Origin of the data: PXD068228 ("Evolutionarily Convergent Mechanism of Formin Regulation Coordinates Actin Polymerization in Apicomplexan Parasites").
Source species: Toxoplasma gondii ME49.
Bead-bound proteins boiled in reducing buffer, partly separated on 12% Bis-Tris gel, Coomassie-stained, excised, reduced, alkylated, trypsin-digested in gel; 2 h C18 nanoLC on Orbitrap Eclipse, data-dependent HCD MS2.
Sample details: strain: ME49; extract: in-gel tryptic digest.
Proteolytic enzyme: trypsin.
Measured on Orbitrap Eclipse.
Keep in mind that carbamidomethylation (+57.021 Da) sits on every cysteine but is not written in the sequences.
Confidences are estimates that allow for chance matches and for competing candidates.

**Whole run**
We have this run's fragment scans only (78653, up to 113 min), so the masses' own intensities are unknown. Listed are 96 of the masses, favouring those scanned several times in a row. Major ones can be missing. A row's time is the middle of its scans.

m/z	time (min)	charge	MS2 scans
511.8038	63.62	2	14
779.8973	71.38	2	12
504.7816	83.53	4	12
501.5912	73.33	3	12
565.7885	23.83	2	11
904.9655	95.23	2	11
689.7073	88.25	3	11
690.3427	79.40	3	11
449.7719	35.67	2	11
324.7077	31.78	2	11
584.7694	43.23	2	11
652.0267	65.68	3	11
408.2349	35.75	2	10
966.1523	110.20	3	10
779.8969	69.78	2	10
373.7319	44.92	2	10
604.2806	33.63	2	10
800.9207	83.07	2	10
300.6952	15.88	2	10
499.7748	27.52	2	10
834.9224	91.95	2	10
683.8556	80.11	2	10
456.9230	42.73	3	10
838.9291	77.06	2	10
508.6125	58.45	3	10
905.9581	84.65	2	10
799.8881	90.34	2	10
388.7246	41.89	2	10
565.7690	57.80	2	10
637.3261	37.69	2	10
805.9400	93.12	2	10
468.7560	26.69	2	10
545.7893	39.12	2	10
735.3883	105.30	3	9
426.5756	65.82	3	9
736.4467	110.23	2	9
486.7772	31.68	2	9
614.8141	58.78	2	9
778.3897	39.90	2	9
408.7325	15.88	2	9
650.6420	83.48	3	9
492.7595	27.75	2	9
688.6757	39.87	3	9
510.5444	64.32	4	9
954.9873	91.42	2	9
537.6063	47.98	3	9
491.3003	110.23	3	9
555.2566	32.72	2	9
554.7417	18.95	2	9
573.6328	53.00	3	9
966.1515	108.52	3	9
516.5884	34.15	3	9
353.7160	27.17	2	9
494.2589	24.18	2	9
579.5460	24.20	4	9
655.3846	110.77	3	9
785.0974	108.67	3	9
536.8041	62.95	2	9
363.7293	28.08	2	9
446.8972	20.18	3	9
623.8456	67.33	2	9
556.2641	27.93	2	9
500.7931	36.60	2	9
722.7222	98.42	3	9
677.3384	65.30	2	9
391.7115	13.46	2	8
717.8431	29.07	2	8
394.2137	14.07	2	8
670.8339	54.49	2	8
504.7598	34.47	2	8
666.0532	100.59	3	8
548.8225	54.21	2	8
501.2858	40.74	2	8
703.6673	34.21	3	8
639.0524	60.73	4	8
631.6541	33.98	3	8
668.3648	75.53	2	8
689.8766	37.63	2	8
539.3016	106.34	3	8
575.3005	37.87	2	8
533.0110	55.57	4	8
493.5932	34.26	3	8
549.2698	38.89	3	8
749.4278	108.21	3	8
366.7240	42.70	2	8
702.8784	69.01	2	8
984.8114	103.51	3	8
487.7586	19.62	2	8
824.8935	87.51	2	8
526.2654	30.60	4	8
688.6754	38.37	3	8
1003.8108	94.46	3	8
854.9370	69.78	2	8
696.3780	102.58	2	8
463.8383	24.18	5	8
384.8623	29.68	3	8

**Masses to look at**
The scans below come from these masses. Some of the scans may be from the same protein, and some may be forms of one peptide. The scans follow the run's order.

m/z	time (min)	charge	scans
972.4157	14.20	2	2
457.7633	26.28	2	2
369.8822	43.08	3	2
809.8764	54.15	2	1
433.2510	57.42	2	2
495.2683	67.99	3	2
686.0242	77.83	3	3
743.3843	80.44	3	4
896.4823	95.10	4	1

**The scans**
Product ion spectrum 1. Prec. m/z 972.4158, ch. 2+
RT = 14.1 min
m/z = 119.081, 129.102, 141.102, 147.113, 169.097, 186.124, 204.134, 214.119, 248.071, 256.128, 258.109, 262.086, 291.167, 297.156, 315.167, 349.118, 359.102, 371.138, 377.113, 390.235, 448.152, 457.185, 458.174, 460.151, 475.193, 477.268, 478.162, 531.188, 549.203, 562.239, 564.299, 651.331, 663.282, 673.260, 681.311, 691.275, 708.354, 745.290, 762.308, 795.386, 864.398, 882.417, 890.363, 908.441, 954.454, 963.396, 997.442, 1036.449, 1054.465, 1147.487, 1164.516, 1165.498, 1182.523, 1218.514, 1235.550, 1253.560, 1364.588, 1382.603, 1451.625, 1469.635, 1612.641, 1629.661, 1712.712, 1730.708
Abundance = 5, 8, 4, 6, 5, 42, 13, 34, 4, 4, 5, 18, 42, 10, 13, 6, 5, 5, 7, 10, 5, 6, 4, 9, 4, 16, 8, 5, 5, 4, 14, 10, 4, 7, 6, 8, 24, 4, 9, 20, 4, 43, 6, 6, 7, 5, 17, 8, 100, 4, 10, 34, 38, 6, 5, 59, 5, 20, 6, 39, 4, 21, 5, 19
Interpretation: NVTCSEAQGDSSGSSSVSGK [confident]
Protein: FACT complex subunit (FACT140, A0A125YHC4)
Ion assignments: 129.102 -> y1-H2O, 147.113 -> y1, 186.124 -> a2, 204.134 -> y2, 214.119 -> b2, 248.071 -> int. CS, 262.086 -> int. TC, 291.167 -> y3, 297.156 -> b3-H2O, 315.167 -> b3, 349.118 -> int. TCS, 359.102 -> int. CSE-H2O, 377.113 -> int. CSE, 390.235 -> y4, 448.152 -> int. CSEA, 457.185 -> b4-H2O, 458.174 -> b4-NH3, 475.193 -> b4, 477.268 -> y5, 478.162 -> int. TCSE, 564.299 -> y6, 651.331 -> y7, 663.282 -> a6, 673.260 -> b6-H2O, 691.275 -> b6, 708.354 -> y8, 745.290 -> b7-NH3, 762.308 -> b7, 795.386 -> y9, 864.398 -> y10-H2O, 882.417 -> y10, 890.363 -> b8, 997.442 -> y11, 1036.449 -> y12-H2O, 1054.465 -> y12, 1164.516 -> y13-H2O, 1165.498 -> y13-NH3, 1182.523 -> y13, 1235.550 -> y14-H2O, 1253.560 -> y14, 1364.588 -> y15-H2O, 1382.603 -> y15, 1451.625 -> y16-H2O, 1469.635 -> y16, 1612.641 -> y17-NH3, 1629.661 -> y17, 1712.712 -> y18-H2O, 1730.708 -> y18

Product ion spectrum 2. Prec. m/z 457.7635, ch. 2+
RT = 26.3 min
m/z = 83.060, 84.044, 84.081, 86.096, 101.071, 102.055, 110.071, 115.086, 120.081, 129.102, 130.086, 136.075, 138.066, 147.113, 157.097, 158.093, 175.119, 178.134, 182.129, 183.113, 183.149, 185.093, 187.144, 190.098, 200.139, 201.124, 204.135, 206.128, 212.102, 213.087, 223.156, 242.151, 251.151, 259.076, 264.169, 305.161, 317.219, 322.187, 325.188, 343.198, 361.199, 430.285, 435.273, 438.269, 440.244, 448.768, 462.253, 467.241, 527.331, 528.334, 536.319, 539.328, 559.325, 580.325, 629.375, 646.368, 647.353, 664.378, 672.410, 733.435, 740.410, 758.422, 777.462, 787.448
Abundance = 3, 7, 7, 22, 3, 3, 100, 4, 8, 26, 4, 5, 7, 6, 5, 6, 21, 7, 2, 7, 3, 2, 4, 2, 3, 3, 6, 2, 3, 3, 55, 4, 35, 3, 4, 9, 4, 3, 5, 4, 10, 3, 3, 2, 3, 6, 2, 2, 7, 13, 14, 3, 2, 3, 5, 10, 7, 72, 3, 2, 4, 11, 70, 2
Interpretation: HLQTIFR [confident]
Protein: FACT complex subunit (FACT140, A0A125YHC4)
Ion assignments: 84.044 -> immonium Q-NH3, 86.096 -> immonium L/I, 101.071 -> immonium Q, 110.071 -> immonium H, 120.081 -> immonium F, 158.093 -> y1-NH3, 175.119 -> y1, 223.156 -> a2, 242.151 -> int. LQ, 251.151 -> b2, 305.161 -> y2-NH3, 322.187 -> y2, 325.188 -> int. LQT-H2O, 343.198 -> int. LQT, 361.199 -> b3-H2O, 435.273 -> y3, 536.319 -> y4, 646.368 -> y5-H2O, 647.353 -> y5-NH3, 664.378 -> y5, 740.410 -> b6, 777.462 -> y6

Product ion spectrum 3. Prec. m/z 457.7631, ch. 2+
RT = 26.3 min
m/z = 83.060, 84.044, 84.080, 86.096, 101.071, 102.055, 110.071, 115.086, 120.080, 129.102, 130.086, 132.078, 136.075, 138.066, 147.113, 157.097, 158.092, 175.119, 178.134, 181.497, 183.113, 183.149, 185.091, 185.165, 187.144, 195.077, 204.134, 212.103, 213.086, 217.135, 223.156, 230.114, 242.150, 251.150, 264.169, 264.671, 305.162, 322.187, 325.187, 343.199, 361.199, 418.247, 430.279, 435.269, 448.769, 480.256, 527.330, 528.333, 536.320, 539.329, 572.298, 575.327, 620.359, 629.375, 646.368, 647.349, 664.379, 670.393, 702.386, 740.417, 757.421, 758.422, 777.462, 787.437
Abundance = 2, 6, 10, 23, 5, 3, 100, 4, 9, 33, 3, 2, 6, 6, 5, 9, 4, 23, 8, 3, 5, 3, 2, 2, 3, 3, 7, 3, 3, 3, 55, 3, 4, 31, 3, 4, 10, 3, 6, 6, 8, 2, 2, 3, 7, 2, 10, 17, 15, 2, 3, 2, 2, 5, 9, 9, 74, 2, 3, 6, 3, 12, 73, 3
Same precursor as scan 2 and at about the same time. The peaks in common include scan 2's b2, y1, y2, y3, y4, y5 and y6.
Interpretation: HLQTIFR [confident]
Protein: FACT complex subunit (FACT140, A0A125YHC4)
Ion assignments: 84.044 -> immonium Q-NH3, 86.096 -> immonium L/I, 101.071 -> immonium Q, 110.071 -> immonium H, 120.080 -> immonium F, 158.092 -> y1-NH3, 175.119 -> y1, 212.103 -> int. QT-H2O, 223.156 -> a2, 230.114 -> int. QT, 242.150 -> int. LQ, 251.150 -> b2, 305.162 -> y2-NH3, 322.187 -> y2, 325.187 -> int. LQT-H2O, 343.199 -> int. LQT, 361.199 -> b3-H2O, 418.247 -> y3-NH3, 435.269 -> y3, 480.256 -> b4, 536.320 -> y4, 575.327 -> b5-H2O, 646.368 -> y5-H2O, 647.349 -> y5-NH3, 664.379 -> y5, 777.462 -> y6

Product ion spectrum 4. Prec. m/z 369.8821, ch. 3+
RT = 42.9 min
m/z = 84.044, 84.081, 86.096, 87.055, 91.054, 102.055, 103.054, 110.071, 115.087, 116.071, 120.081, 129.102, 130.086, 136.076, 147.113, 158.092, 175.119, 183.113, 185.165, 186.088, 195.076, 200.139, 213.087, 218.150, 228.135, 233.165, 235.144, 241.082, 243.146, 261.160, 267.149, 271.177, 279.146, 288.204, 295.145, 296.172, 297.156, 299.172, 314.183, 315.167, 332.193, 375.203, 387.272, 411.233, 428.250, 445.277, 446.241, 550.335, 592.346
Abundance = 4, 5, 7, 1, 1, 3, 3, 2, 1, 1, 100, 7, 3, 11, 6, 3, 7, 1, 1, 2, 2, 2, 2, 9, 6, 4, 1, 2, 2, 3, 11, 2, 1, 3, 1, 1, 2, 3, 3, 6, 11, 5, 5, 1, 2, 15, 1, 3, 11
Interpretation: NKAPFYVLR [confident]
Protein: FACT complex subunit (FACT140, A0A125YHC4)
Ion assignments: 84.081 -> immonium K-NH3, 86.096 -> immonium L/I, 87.055 -> a1, 120.081 -> immonium F, 136.076 -> immonium Y, 158.092 -> y1-NH3, 175.119 -> y1, 200.139 -> int. KA, 243.146 -> b2, 271.177 -> y2-NH3, 288.204 -> y2, 296.172 -> b3-H2O, 297.156 -> b3-NH3, 314.183 -> b3, 387.272 -> y3, 411.233 -> b4, 550.335 -> y4

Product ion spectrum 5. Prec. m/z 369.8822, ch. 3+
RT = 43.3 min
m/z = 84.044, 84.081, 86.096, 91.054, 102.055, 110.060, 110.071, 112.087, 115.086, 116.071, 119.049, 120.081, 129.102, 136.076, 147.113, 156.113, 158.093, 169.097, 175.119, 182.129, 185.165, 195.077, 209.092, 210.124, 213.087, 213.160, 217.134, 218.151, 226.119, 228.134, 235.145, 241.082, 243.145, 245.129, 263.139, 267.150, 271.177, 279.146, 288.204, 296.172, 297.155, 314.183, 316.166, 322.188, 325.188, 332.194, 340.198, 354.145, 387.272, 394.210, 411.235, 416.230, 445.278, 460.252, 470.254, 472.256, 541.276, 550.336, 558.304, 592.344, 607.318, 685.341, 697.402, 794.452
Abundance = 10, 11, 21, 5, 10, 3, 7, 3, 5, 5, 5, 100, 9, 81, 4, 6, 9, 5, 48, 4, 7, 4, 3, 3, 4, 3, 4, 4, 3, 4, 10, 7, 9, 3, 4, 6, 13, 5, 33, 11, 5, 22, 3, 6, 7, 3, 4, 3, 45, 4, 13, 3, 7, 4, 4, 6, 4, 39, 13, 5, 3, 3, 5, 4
The same precursor as scan 4 and at about the same time. Recurring here: that scan's b2, b3, b4, y1, y2, y3 and y4.
Interpretation: NKAPFYVLR [confident]
Protein: FACT complex subunit (FACT140, A0A125YHC4)
Ion assignments: 84.081 -> immonium K-NH3, 86.096 -> immonium L/I, 112.087 -> immonium R-NH3, 120.081 -> immonium F, 136.076 -> immonium Y, 158.093 -> y1-NH3, 169.097 -> int. AP, 175.119 -> y1, 185.165 -> int. VL-CO, 213.160 -> int. VL, 217.134 -> int. PF-CO, 226.119 -> b2-NH3, 235.145 -> int. YV-CO, 243.145 -> b2, 245.129 -> int. PF, 263.139 -> int. YV, 271.177 -> y2-NH3, 288.204 -> y2, 296.172 -> b3-H2O, 297.155 -> b3-NH3, 314.183 -> b3, 316.166 -> int. APF, 387.272 -> y3, 394.210 -> b4-NH3, 411.235 -> b4, 541.276 -> b5-NH3, 550.336 -> y4, 558.304 -> b5, 697.402 -> y5, 794.452 -> y6

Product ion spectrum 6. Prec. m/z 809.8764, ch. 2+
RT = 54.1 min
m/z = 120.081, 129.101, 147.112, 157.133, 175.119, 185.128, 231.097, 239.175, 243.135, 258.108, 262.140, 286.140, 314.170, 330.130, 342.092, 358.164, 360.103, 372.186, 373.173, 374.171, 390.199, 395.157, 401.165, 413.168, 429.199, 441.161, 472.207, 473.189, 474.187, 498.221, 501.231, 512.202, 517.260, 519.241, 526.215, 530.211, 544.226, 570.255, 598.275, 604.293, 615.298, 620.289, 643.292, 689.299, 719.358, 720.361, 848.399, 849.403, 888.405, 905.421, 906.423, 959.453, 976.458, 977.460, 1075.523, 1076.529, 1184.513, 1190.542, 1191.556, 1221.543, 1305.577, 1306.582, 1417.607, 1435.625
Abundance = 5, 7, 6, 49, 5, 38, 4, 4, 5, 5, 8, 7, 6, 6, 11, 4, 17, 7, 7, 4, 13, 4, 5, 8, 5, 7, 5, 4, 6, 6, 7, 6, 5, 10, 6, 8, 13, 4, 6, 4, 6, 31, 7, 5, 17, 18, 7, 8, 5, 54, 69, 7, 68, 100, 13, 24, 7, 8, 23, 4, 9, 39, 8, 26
Interpretation: ALEDDVAGEVTEQDK [confident]
Protein: FACT complex subunit (FACT140, A0A125YHC4)
Ion assignments: 129.101 -> y1-H2O, 147.112 -> y1, 157.133 -> a2, 185.128 -> b2, 231.097 -> int. TE, 243.135 -> int. LE, 258.108 -> int. EQ, 262.140 -> y2, 286.140 -> int. DVA, 314.170 -> b3, 330.130 -> int. DDV, 342.092 -> int. EDD-H2O, 358.164 -> int. LED, 360.103 -> int. EDD, 372.186 -> y3-H2O, 373.173 -> y3-NH3, 390.199 -> y3, 401.165 -> int. DDVA, 429.199 -> b4, 473.189 -> int. LEDD, 501.231 -> y4-H2O, 519.241 -> y4, 526.215 -> b5-H2O, 544.226 -> b5, 615.298 -> a6, 620.289 -> y5, 643.292 -> b6, 719.358 -> y6, 848.399 -> y7, 905.421 -> y8, 976.458 -> y9, 1075.523 -> y10, 1190.542 -> y11, 1305.577 -> y12, 1417.607 -> y13-NH3

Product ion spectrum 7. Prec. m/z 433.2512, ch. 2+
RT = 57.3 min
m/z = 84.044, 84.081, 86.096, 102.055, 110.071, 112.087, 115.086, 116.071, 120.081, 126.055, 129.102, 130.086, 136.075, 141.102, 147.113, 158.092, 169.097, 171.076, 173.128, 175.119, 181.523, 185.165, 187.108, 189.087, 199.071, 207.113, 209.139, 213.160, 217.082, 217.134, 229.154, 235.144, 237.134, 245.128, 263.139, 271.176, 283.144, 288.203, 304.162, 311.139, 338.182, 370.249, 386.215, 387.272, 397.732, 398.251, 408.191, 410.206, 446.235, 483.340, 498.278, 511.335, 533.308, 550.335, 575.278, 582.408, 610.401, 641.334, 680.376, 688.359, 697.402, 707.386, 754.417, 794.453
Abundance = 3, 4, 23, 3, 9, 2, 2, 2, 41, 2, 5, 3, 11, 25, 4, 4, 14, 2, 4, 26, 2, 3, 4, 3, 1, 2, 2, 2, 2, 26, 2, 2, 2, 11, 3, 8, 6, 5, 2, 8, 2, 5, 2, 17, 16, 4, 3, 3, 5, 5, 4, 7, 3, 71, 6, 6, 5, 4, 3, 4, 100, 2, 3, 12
Compared with scan 4, the neutral mass is about 242.14 Da lighter. The peaks in common include scan 4's y1, y2, y3 and y4. Shifted by that mass: that scan's b4 to 169.097 (b2 here).
Interpretation: APFYVLR [confident]
Protein: FACT complex subunit (FACT140, A0A125YHC4)
Ion assignments: 86.096 -> immonium L/I, 112.087 -> immonium R-NH3, 120.081 -> immonium F, 136.075 -> immonium Y, 141.102 -> a2, 158.092 -> y1-NH3, 169.097 -> b2, 175.119 -> y1, 185.165 -> int. VL-CO, 213.160 -> int. VL, 217.134 -> int. PF-CO, 235.144 -> int. YV-CO, 245.128 -> int. PF, 263.139 -> int. YV, 271.176 -> y2-NH3, 283.144 -> int. FY-CO, 288.203 -> y2, 311.139 -> int. FY, 370.249 -> y3-NH3, 387.272 -> y3, 397.732 -> y6++, 408.191 -> int. PFY, 410.206 -> int. FYV, 533.308 -> y4-NH3, 550.335 -> y4, 680.376 -> y5-NH3, 697.402 -> y5, 794.453 -> y6

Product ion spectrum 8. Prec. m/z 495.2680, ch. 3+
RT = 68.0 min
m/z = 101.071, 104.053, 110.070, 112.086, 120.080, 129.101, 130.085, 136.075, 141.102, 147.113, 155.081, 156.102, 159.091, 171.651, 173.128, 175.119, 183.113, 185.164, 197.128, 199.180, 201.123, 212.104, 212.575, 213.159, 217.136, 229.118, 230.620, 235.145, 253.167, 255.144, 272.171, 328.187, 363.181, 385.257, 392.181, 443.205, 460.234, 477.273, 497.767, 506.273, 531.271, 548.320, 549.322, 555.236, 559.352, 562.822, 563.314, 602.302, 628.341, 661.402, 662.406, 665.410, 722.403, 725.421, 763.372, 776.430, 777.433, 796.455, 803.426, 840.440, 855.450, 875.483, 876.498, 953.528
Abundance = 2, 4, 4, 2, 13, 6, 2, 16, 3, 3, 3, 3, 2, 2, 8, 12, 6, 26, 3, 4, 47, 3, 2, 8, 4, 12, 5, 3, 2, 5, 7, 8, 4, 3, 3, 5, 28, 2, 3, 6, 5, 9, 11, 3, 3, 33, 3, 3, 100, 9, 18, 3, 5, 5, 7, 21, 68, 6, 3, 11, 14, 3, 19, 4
Interpretation: DLMIRPNIAPGMR [confident]
Protein: FACT complex subunit (FACT140, A0A125YHC4)
Ion assignments: 104.053 -> immonium M, 112.086 -> immonium R-NH3, 155.081 -> int. PG, 175.119 -> y1, 201.123 -> a2, 212.104 -> int. PN, 229.118 -> b2, 230.620 -> y4++, 363.181 -> y3, 443.205 -> y4-NH3, 460.234 -> y4, 497.767 -> y9-NH3++, 531.271 -> y5, 562.822 -> y10++, 628.341 -> y11++, 840.440 -> b7, 855.450 -> y8, 953.528 -> b8
Likely also present: IVDLYIPR (2+), giving 213.159 -> b2, 272.171 -> y2, 328.187 -> b3, 385.257 -> y3, 548.320 -> y4, 661.402 -> y5, 776.430 -> y6

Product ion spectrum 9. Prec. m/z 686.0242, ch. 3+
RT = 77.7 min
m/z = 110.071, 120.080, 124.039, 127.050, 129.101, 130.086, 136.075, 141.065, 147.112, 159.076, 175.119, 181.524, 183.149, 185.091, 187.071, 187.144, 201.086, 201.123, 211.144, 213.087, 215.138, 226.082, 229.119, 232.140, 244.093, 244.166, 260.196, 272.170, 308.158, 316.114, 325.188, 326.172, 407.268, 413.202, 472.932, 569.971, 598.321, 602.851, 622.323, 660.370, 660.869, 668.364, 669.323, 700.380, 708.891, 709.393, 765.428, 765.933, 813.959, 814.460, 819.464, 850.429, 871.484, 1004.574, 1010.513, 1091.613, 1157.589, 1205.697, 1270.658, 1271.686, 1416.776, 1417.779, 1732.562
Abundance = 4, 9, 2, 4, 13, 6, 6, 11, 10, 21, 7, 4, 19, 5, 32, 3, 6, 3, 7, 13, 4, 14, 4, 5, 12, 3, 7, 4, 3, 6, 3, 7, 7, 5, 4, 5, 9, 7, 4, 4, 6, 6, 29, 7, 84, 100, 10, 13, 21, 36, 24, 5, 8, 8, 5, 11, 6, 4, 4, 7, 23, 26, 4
Interpretation: GEENPLPDLSGKPDTVFIK [confident]
Protein: FACT complex subunit (FACT140, A0A125YHC4)
Ion assignments: 120.080 -> immonium F, 129.101 -> y1-H2O, 130.086 -> y1-NH3, 147.112 -> y1, 159.076 -> a2, 187.071 -> b2, 260.196 -> y2, 316.114 -> b3, 325.188 -> int. NPL, 326.172 -> int. LPD, 407.268 -> y3, 413.202 -> int. PDLS, 598.321 -> int. PDLSGK, 602.851 -> y11++, 660.370 -> y12++, 660.869 -> y12++ iso1, 700.380 -> y13-NH3++, 708.891 -> y13++, 709.393 -> y13++ iso1, 765.428 -> y14++, 765.933 -> y14++ iso1, 813.959 -> y15++, 814.460 -> y15++ iso1, 819.464 -> y7, 1004.574 -> y9, 1091.613 -> y10, 1416.776 -> y13, 1417.779 -> y13 iso1

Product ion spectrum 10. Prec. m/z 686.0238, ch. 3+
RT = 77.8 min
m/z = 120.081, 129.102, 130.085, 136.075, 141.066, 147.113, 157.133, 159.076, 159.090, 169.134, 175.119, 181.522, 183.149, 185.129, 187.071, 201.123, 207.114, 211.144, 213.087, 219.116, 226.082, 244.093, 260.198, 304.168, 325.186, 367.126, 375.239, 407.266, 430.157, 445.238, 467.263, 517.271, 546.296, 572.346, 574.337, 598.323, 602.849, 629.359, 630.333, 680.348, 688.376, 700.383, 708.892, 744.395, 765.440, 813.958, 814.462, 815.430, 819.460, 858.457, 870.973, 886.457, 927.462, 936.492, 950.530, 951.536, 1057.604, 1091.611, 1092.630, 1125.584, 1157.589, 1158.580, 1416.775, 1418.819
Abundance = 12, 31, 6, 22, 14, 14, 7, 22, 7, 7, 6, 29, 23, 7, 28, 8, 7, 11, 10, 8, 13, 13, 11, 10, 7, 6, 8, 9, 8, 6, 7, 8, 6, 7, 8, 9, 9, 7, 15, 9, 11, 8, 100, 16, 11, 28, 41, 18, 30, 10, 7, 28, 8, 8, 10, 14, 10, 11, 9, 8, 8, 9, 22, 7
Same precursor as scan 9 and at about the same time. The peaks in common include scan 9's y3, y7, y10, y11++, y13, y13++, y14++ and y15++.
Interpretation: GEENPLPDLSGKPDTVFIK [confident]
Protein: FACT complex subunit (FACT140, A0A125YHC4)
Ion assignments: 120.081 -> immonium F, 129.102 -> y1-H2O, 130.085 -> y1-NH3, 147.113 -> y1, 159.076 -> a2, 187.071 -> b2, 260.198 -> y2, 325.186 -> int. NPL, 407.266 -> y3, 430.157 -> b4, 598.323 -> int. PDLSGK, 602.849 -> y11++, 680.348 -> parent-NH3+++, 700.383 -> y13-NH3++, 708.892 -> y13++, 765.440 -> y14++, 813.958 -> y15++, 814.462 -> y15++ iso1, 819.460 -> y7, 870.973 -> y16++, 1091.611 -> y10, 1416.775 -> y13

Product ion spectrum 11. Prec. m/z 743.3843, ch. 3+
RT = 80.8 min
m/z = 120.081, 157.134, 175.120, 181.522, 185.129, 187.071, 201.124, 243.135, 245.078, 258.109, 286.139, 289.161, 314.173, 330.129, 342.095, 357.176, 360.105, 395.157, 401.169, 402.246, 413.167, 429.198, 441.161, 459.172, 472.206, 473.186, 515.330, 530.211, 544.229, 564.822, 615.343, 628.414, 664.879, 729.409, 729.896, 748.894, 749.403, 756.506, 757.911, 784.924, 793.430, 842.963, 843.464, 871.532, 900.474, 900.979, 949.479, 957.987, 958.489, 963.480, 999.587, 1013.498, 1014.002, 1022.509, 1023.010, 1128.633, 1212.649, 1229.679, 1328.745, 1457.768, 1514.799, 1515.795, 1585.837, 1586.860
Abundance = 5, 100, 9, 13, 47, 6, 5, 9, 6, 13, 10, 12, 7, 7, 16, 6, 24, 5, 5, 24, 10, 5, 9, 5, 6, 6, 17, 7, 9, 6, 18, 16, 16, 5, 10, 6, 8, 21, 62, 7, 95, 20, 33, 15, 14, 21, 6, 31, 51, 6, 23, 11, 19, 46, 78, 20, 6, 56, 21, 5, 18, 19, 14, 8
Against scan 6, the neutral mass is about 609.39 Da heavier. Shared peaks include that scan's b2, b3, b4 and b5. Moved by the same mass: that scan's y1 to 756.506 (y6 here), y2 to 871.532 (y7 here), y3 to 999.587 (y8 here), y4 to 1128.633 (y9 here), y5 to 1229.679 (y10 here).
Interpretation: ALEDDVAGEVTEQDKLILNR [confident]
Protein: FACT complex subunit (FACT140, A0A125YHC4)
Ion assignments: 157.134 -> a2, 175.120 -> y1, 185.129 -> b2, 187.071 -> int. GE, 201.124 -> int. VT, 243.135 -> int. LE, 245.078 -> int. ED, 258.109 -> int. EQ, 286.139 -> int. DVA, 289.161 -> y2, 314.173 -> b3, 330.129 -> int. DDV, 342.095 -> int. EDD-H2O, 357.176 -> int. VAGE, 360.105 -> int. EDD, 401.169 -> int. DDVA, 402.246 -> y3, 429.198 -> b4, 459.172 -> int. EDDV, 473.186 -> int. LEDD, 515.330 -> y4, 544.229 -> b5, 564.822 -> y9++, 615.343 -> y10++, 628.414 -> y5, 664.879 -> y11++, 729.409 -> y12++, 748.894 -> y13-H2O++, 749.403 -> y13-NH3++, 756.506 -> y6, 757.911 -> y13++, 784.924 -> y14-NH3++, 793.430 -> y14++, 842.963 -> y15++, 843.464 -> y15++ iso1, 871.532 -> y7, 900.474 -> y16++, 900.979 -> y16++ iso1, 949.479 -> y17-NH3++, 957.987 -> y17++, 958.489 -> y17++ iso1, 999.587 -> y8, 1013.498 -> y18-H2O++, 1014.002 -> y18-NH3++, 1022.509 -> y18++, 1023.010 -> y18++ iso1, 1128.633 -> y9, 1212.649 -> y10-NH3, 1229.679 -> y10, 1328.745 -> y11, 1457.768 -> y12, 1514.799 -> y13, 1515.795 -> y13 iso1, 1585.837 -> y14

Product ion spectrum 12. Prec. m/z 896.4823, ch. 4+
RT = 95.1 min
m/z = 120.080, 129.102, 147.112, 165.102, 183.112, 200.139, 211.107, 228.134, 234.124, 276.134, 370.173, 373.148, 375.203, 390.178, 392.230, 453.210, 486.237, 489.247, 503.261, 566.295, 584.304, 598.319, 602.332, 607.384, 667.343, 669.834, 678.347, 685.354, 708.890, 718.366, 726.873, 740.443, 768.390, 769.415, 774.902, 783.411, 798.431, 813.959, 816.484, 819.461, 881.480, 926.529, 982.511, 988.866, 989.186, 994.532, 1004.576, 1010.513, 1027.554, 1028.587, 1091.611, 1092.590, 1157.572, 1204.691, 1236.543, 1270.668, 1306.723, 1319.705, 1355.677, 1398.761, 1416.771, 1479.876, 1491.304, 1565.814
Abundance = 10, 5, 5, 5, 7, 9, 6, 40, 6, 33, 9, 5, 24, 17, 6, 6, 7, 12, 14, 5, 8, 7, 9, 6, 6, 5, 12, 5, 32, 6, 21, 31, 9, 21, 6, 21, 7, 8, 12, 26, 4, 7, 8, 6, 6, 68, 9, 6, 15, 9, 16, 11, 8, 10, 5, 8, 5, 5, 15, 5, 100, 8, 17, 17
Compared with scan 9, the neutral mass is about 1526.85 Da heavier. The peaks in common include scan 9's y1, y7, y9, y10, y13, y13++ and y15++.
Interpretation: INFQVPGSQTLTLKGEENPLPDLSGKPDTVFIK [probable]
Protein: FACT complex subunit (FACT140, A0A125YHC4)
Ion assignments: 120.080 -> immonium F, 129.102 -> y1-H2O, 147.112 -> y1, 200.139 -> a2, 211.107 -> b2-NH3, 228.134 -> b2, 276.134 -> int. FQ, 370.173 -> int. PGSQ, 375.203 -> b3, 390.178 -> int. NFQ, 486.237 -> b4-NH3, 489.247 -> int. NFQV, 503.261 -> b4, 584.304 -> int. PGSQTL, 598.319 -> int. PDLSGK, 602.332 -> b5, 607.384 -> y5, 708.890 -> y13++, 813.959 -> y15++, 819.461 -> y7, 994.532 -> y28+++, 1004.576 -> y9, 1027.554 -> y29+++, 1091.611 -> y10, 1092.590 -> y20++, 1204.691 -> y11, 1306.723 -> y24++, 1398.761 -> y13-H2O, 1416.771 -> y13, 1491.304 -> y28++

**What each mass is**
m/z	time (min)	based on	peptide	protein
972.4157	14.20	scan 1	NVTCSEAQGDSSGSSSVSGK	FACT140
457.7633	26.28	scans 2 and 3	HLQTIFR	FACT140
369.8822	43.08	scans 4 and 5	NKAPFYVLR	FACT140
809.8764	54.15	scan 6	ALEDDVAGEVTEQDK	FACT140
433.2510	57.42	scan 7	APFYVLR	FACT140
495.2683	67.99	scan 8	DLMIRPNIAPGMR	FACT140
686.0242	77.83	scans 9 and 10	GEENPLPDLSGKPDTVFIK	FACT140
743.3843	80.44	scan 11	ALEDDVAGEVTEQDKLILNR	FACT140
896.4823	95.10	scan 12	INFQVPGSQTLTLKGEENPLPDLSGKPDTVFIK	FACT140

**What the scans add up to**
- Scans 1, 2, 3, 4, 5, 6, 7, 8, 9, 10, 11 and 12: 9 peptides of FACT complex subunit (FACT140, A0A125YHC4). These scans cover residues 699-760, 771-777, 790-809 and 818-830 of its 1198 residues.